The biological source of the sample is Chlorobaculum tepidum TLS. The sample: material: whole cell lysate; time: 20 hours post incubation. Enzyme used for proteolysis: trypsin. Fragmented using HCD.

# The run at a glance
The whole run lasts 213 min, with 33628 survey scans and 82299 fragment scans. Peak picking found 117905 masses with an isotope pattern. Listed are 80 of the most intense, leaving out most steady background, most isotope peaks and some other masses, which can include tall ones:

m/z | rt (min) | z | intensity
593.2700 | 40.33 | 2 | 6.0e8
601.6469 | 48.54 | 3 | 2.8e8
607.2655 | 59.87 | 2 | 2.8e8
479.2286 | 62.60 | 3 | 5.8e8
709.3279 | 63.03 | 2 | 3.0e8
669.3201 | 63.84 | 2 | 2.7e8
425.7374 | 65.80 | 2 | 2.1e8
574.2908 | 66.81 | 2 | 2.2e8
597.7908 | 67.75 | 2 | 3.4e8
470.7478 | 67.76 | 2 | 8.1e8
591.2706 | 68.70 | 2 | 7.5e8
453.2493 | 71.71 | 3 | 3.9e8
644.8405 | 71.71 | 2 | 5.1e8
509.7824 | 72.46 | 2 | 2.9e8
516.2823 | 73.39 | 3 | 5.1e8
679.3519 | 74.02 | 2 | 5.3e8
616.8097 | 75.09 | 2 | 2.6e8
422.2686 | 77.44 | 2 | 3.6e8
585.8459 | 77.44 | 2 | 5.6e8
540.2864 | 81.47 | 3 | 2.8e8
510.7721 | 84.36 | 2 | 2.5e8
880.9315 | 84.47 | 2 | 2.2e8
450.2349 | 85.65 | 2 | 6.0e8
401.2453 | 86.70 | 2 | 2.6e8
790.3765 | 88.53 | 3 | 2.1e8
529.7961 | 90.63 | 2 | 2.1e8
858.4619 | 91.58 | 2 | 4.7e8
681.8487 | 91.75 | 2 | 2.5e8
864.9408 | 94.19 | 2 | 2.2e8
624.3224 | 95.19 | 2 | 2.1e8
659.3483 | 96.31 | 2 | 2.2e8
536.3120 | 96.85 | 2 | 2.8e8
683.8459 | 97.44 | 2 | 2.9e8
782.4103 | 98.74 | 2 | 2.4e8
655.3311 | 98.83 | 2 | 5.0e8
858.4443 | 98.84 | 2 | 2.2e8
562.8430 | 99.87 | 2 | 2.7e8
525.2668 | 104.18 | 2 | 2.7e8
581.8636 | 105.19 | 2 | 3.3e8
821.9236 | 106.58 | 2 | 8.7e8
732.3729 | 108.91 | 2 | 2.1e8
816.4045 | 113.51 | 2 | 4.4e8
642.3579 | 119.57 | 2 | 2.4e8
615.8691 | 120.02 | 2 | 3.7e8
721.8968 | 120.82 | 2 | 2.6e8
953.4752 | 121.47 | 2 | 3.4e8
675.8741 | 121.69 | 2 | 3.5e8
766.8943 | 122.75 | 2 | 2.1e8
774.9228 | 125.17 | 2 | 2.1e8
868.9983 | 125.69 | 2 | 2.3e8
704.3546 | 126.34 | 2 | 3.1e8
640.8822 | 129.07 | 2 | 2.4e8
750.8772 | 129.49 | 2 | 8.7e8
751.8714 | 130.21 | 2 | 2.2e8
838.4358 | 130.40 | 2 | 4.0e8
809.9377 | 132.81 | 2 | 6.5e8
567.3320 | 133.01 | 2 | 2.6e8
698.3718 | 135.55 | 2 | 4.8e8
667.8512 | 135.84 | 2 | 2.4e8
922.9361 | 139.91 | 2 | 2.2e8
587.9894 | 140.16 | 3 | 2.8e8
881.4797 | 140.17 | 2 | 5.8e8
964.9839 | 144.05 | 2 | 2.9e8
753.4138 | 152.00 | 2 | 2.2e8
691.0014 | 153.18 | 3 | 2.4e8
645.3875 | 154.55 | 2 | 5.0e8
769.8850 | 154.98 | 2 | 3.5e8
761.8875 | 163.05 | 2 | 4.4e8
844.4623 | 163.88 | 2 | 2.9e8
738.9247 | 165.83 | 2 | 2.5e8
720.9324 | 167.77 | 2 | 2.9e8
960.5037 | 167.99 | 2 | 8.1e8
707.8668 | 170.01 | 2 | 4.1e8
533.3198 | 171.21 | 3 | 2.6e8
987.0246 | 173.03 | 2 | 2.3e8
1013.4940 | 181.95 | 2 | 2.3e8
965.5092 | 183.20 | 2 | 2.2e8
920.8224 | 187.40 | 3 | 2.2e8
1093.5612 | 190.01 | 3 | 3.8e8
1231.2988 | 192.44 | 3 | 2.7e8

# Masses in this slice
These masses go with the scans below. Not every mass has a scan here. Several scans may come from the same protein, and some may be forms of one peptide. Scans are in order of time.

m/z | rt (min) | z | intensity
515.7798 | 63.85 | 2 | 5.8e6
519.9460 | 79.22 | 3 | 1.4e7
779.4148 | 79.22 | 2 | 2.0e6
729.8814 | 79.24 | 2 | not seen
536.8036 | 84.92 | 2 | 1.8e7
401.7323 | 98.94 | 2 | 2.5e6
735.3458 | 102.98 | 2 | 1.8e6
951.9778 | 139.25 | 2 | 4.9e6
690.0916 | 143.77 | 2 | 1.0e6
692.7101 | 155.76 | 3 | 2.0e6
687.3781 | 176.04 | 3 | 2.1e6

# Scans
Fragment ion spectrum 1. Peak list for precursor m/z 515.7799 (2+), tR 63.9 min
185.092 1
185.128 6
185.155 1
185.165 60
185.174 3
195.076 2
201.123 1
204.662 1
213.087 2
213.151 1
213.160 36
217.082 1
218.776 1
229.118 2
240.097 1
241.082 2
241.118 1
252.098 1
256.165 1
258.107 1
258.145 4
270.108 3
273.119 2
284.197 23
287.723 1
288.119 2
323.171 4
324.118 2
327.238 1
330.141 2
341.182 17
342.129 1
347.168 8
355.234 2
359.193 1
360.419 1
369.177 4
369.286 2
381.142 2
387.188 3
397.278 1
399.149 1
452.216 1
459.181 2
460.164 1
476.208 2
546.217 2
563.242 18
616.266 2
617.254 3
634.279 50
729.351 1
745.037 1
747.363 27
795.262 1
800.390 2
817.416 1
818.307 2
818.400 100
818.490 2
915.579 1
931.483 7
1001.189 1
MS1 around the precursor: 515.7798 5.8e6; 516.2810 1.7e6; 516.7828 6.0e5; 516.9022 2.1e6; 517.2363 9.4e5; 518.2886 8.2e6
Matched peaks: {"347.168": "y3", "476.208": "y4", "563.242": "y5", "634.279": "y6", "747.363": "y7", "818.400": "y8", "931.483": "y9", "213.160": "b2", "284.197": "b3", "397.278": "b4", "273.119": "y2-17", "330.141": "y3-17", "459.181": "y4-17", "546.217": "y5-17", "616.266": "y6-18", "617.254": "y6-17", "729.351": "y7-18", "800.390": "y8-18", "185.165": "a2", "369.286": "a4", "185.128": "internal-IA", "217.082": "internal-SE", "256.165": "internal-AIA", "270.108": "internal-ASE-18", "288.119": "internal-ASE"}
Peptide candidates: {"VIAIASEGDR": 0.99}

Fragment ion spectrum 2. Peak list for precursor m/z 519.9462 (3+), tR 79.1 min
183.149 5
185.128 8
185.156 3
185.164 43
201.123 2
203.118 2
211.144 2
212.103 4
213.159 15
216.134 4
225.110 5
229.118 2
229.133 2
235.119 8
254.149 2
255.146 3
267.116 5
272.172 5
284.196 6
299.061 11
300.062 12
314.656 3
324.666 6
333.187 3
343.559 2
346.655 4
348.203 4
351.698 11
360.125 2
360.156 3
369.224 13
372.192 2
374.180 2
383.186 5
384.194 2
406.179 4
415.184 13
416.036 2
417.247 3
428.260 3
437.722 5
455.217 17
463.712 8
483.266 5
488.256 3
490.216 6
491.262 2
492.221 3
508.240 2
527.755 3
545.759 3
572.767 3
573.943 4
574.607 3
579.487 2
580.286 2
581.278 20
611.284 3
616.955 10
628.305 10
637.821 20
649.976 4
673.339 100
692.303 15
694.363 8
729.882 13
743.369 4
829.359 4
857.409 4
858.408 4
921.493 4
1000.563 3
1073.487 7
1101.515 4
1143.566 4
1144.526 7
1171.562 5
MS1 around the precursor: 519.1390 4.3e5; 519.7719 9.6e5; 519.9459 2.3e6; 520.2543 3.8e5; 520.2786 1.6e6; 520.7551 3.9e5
Matched peaks: {"417.247": "y3", "351.698": "y5^2", "437.722": "y7^2", "545.759": "y9^2", "581.278": "y10^2", "637.821": "y11^2", "673.339": "y12^2", "729.882": "y13^2", "213.159": "b2", "284.196": "b3", "857.409": "y7-17", "1073.487": "y9-17", "1144.526": "y10-17", "572.767": "y10-17^2", "185.164": "a2", "185.128": "internal-IA", "858.408": "y7-17+i"}
Peptide candidates: {"VIAIASEGDREIER": 0.99}
Likely also present: SKPSTM[+15.9949]SLVAHNLPNNPPR [z=4] - b2 216.134, y2 272.172, y3 369.224, y4 483.266, y6 694.363, y8 921.493

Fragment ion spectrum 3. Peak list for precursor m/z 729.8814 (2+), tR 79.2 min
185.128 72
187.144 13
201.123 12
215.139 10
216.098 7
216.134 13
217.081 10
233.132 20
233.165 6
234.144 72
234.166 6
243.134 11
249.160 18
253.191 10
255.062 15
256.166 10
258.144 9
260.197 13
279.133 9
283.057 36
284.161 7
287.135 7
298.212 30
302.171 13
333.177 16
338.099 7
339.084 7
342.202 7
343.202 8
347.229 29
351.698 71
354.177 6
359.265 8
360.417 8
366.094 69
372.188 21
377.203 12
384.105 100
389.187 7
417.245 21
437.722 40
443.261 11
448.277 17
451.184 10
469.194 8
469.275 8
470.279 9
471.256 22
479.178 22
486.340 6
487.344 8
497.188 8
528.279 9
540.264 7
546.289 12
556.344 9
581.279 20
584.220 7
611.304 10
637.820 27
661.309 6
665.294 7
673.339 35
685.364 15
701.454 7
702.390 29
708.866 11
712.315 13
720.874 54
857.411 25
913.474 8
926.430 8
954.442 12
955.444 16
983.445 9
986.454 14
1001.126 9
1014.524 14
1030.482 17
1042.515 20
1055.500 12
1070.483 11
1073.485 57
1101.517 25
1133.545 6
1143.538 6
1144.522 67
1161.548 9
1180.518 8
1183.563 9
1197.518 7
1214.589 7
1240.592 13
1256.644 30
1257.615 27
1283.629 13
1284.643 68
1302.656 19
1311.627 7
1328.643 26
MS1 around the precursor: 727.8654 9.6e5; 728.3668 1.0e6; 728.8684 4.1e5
Against scan 2, this peptide measures about 99.07 Da lighter. Shared peaks include scan 2's y3, y7^2, y10^2, y11^2 and y12^2. Shifted by that mass: that scan's b3 to 185.128 (b2 here).
Matched peaks: {"417.245": "y3", "546.289": "y4", "702.390": "y5", "437.722": "y7^2", "1161.548": "y10", "581.279": "y10^2", "637.820": "y11^2", "673.339": "y12^2", "185.128": "b2", "298.212": "b3", "913.474": "b9", "1042.515": "b10", "1284.643": "b12", "287.135": "y2-17", "528.279": "y4-18", "685.364": "y5-17", "857.411": "y7-17", "986.454": "y8-17", "1073.485": "y9-17", "1143.538": "y10-18", "1144.522": "y10-17", "1257.615": "y11-17", "1328.643": "y12-17", "1014.524": "a10", "1256.644": "a12", "720.874": "p-18^2", "256.166": "internal-AIA"}
Peptide candidates: {"IAIASEGDREIER": 0.99}

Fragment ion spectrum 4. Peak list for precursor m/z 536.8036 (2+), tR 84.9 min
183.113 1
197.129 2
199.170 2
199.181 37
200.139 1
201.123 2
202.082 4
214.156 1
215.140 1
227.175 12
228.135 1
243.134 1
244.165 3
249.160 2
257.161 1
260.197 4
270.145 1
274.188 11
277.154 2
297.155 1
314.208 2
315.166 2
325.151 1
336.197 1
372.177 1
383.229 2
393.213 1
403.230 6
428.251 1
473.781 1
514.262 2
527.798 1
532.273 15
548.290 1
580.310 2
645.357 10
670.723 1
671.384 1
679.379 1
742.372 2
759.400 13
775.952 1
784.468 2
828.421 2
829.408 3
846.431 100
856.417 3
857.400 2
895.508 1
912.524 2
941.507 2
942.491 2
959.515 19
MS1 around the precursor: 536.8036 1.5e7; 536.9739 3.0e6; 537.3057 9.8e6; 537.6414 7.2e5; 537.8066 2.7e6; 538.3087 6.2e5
Matched peaks: {"274.188": "y2", "403.230": "y3", "532.273": "y4", "645.357": "y5", "759.400": "y6", "846.431": "y7", "959.515": "y8", "227.175": "b2", "314.208": "b3", "428.251": "b4", "257.161": "y2-17", "514.262": "y4-18", "742.372": "y6-17", "828.421": "y7-18", "829.408": "y7-17", "941.507": "y8-18", "942.491": "y8-17", "199.181": "a2", "527.798": "p-18^2", "183.113": "internal-LS-18", "200.139": "internal-NI-28", "201.123": "internal-LS", "202.082": "internal-SN", "215.140": "internal-IE-28", "228.135": "internal-NI", "243.134": "internal-IE", "297.155": "internal-LSN-18", "315.166": "internal-LSN", "372.177": "internal-IEE"}
Peptide candidates: {"ILSNIEEVR": 0.99}

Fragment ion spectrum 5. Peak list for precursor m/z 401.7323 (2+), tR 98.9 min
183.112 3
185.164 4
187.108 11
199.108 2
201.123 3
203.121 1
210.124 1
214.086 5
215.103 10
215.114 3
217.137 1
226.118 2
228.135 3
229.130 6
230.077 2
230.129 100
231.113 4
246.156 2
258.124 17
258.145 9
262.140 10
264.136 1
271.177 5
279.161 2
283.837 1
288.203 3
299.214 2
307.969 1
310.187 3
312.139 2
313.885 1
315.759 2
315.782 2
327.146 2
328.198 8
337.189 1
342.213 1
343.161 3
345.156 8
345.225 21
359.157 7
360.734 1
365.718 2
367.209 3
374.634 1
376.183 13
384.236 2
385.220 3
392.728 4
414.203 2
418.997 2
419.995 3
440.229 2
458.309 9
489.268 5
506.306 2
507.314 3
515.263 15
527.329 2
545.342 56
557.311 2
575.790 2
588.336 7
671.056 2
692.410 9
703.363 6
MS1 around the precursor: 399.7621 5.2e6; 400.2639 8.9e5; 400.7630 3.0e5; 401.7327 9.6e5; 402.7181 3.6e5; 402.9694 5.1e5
Matched peaks: {"288.203": "y2", "458.309": "y4", "545.342": "y5", "258.124": "b2", "345.156": "b3", "515.263": "b5", "271.177": "y2-17", "342.213": "y3-17", "527.329": "y5-18", "327.146": "b3-18", "230.129": "a2", "392.728": "p-18^2", "187.108": "internal-SV", "258.145": "internal-SVA"}
Peptide candidates: {"AWSVARL": 0.50, "none of these": 0.50}

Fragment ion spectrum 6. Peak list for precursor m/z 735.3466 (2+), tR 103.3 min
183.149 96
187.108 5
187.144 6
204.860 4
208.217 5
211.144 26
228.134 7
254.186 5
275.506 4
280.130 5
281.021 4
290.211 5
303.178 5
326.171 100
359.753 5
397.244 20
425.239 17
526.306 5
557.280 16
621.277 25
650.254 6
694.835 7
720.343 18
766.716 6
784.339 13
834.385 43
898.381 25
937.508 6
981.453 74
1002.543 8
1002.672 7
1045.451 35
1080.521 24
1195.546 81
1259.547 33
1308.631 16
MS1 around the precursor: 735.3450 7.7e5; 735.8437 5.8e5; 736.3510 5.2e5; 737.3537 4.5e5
Matched peaks: none made
Peptide candidates: unassigned

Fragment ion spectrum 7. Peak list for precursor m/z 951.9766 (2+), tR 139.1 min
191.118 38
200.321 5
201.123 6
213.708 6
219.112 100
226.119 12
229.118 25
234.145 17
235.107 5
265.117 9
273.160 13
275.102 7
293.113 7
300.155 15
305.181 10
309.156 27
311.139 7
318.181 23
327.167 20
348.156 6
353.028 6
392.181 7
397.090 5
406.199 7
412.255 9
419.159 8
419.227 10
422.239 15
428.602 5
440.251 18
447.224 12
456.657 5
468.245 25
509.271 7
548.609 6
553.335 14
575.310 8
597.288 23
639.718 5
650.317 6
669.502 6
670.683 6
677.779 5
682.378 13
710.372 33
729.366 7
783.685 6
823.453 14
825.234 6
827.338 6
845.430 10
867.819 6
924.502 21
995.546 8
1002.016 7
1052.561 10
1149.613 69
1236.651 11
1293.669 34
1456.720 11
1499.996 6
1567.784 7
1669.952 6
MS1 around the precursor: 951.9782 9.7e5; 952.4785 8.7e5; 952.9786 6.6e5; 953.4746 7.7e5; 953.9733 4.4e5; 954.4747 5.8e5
Matched peaks: {"234.145": "y2", "305.181": "y3", "468.245": "y4", "597.288": "y5", "710.372": "y6", "823.453": "y7", "924.502": "y8", "995.546": "y9", "1052.561": "y10", "1149.613": "y11", "575.310": "y11^2", "1236.651": "y12", "1293.669": "y13", "1456.720": "y14", "219.112": "b2", "318.181": "b3", "447.224": "b4", "191.118": "a2", "419.227": "a4", "201.123": "internal-VE-28", "226.119": "internal-PGA", "229.118": "internal-VE", "235.107": "internal-YA", "265.117": "internal-EY-28", "275.102": "internal-EY-18", "293.113": "internal-EY", "300.155": "internal-AVE", "327.167": "internal-PGAT", "392.181": "internal-VEY", "406.199": "internal-IEY", "440.251": "internal-PGATI", "553.335": "internal-PGATII"}
Peptide candidates: {"FAVEYGSPGATIIEYASK": 0.99}

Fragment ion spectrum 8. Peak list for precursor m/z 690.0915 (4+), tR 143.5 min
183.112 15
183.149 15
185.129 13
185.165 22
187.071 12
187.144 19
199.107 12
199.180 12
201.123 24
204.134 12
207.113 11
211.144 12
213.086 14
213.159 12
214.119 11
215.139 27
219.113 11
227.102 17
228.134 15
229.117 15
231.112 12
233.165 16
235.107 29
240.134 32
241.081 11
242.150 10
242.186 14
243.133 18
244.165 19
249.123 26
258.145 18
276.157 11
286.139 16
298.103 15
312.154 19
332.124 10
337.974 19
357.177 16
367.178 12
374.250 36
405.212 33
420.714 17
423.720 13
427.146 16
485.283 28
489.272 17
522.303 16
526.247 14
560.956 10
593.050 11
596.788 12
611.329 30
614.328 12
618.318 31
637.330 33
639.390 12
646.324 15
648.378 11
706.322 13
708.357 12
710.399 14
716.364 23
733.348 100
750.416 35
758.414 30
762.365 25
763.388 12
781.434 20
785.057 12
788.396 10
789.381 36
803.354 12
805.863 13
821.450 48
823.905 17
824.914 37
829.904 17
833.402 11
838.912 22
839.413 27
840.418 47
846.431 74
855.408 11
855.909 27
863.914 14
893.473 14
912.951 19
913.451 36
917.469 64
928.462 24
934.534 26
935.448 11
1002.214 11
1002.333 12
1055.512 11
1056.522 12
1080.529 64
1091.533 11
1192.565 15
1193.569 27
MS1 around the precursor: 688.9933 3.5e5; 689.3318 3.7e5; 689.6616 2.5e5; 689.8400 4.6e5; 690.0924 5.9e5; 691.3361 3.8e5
Matched peaks: none made
Peptide candidates: unknown

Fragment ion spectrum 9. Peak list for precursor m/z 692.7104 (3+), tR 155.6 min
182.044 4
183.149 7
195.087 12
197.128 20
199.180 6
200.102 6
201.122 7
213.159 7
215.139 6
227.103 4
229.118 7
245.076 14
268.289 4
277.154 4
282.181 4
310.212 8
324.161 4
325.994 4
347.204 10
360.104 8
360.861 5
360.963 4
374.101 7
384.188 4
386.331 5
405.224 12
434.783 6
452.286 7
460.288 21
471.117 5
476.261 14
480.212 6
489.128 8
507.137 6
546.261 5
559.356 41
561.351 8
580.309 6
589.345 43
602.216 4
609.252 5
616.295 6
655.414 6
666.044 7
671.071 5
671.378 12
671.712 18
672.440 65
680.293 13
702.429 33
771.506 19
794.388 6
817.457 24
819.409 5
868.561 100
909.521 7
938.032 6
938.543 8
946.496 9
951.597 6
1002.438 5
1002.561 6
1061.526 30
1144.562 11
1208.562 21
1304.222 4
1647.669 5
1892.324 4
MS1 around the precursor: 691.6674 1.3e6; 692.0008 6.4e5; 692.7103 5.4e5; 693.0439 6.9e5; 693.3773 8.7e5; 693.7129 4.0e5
Matched peaks: {"347.204": "y3", "460.288": "y4", "559.356": "y5", "672.440": "y6", "771.506": "y7", "868.561": "y8", "434.783": "y8^2", "195.087": "b2", "405.224": "b4", "476.261": "b5", "589.345": "b6", "702.429": "b7", "817.457": "b8", "946.496": "b9", "1061.526": "b10", "1208.562": "b11", "655.414": "y6-17", "951.597": "y9-64", "1144.562": "b11-64", "561.351": "a6", "671.378": "p-64^3", "197.128": "internal-PV", "201.122": "internal-ID-28", "213.159": "internal-VI", "229.118": "internal-ID", "245.076": "internal-DE", "282.181": "internal-PIA", "310.212": "internal-PVI", "360.104": "internal-DED", "507.137": "internal-DEDM[+15.9949]", "671.712": "p-64^3+i"}
Peptide candidates: {"HGPIALIDEDM[+15.9949]PVIVIATR": 0.99}

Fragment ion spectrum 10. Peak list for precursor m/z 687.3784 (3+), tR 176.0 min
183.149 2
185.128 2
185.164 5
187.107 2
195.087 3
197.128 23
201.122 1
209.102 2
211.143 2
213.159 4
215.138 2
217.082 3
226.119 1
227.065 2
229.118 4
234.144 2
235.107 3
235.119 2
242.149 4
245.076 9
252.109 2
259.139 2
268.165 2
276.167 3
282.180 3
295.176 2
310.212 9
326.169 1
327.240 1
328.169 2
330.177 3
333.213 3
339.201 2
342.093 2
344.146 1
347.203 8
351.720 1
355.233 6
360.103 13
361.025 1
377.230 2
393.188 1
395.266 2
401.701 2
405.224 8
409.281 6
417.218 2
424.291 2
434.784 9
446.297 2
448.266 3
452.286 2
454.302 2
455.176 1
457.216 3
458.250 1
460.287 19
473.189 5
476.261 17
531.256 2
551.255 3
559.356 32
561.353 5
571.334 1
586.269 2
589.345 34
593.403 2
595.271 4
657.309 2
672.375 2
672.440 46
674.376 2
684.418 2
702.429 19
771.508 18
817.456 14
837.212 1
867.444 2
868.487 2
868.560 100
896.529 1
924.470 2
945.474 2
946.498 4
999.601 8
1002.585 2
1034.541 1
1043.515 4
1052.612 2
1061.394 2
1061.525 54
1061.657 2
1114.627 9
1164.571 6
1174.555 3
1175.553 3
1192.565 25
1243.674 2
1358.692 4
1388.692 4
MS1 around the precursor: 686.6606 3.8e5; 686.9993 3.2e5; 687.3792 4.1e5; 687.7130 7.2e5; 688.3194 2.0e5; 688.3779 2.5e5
Against scan 9, this peptide measures about 16.00 Da lighter. Shared peaks include scan 9's b10, y3, y4, y5, y6, y7, y8 and y8^2. Shifted by that mass: that scan's b11 to 1192.565.
Matched peaks: {"276.167": "y2", "347.203": "y3", "460.287": "y4", "559.356": "y5", "672.440": "y6", "771.508": "y7", "868.560": "y8", "434.784": "y8^2", "999.601": "y9", "1114.627": "y10", "1243.674": "y11", "1358.692": "y12", "195.087": "b2", "405.224": "b4", "476.261": "b5", "589.345": "b6", "295.176": "b6^2", "702.429": "b7", "351.720": "b7^2", "817.456": "b8", "946.498": "b9", "1061.525": "b10", "1192.565": "b11", "1388.692": "b13", "259.139": "y2-17", "330.177": "y3-17", "458.250": "b5-18", "571.334": "b6-18", "684.418": "b7-18", "1043.515": "b10-18", "1174.555": "b11-18", "377.230": "a4", "448.266": "a5", "561.353": "a6", "1164.571": "a11", "183.149": "internal-PI-28", "185.128": "internal-IA", "185.164": "internal-VI-28", "197.128": "internal-PV", "201.122": "internal-ID-28", "211.143": "internal-PI", "213.159": "internal-VI", "217.082": "internal-DE-28", "227.065": "internal-DE-18", "229.118": "internal-ID", "245.076": "internal-DE", "268.165": "internal-GPI", "282.180": "internal-PIA", "310.212": "internal-PVI", "328.169": "internal-MPV", "339.201": "internal-GPIA", "342.093": "internal-DED-18", "360.103": "internal-DED", "395.266": "internal-PIAL", "409.281": "internal-PVIV", "473.189": "internal-IDED", "593.403": "internal-PVIVIA", "1175.553": "b11-18+i"}
Peptide candidates: {"HGPIALIDEDMPVIVIATR": 0.99}

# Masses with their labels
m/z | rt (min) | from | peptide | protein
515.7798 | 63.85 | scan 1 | VIAIASEGDR | glmS
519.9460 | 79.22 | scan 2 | VIAIASEGDREIER | glmS
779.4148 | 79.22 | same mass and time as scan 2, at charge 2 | VIAIASEGDREIER | glmS
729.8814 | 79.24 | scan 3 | IAIASEGDREIER | glmS
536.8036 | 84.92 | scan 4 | ILSNIEEVR | glmS
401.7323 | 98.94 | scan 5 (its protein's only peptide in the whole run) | AWSVARL (uncertain) | ALB of Bos taurus, a contaminant, if the peptide is right (rests on one peptide)
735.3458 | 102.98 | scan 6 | unknown | -
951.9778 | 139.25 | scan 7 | FAVEYGSPGATIIEYASK | Universal stress protein family (Q8KG62)
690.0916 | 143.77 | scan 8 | unknown | -
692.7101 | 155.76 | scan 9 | HGPIALIDEDM[+15.9949]PVIVIATR | glmS
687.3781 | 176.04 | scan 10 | HGPIALIDEDMPVIVIATR | glmS

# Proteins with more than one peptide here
- Scans 1, 2, 3, 4, 9 and 10: 5 peptides of Glutamine--fructose-6-phosphate aminotransferase [isomerizing] (glmS, Q8KG38). These scans cover residues 510-528, 535-543 and 549-562 of its 614 residues.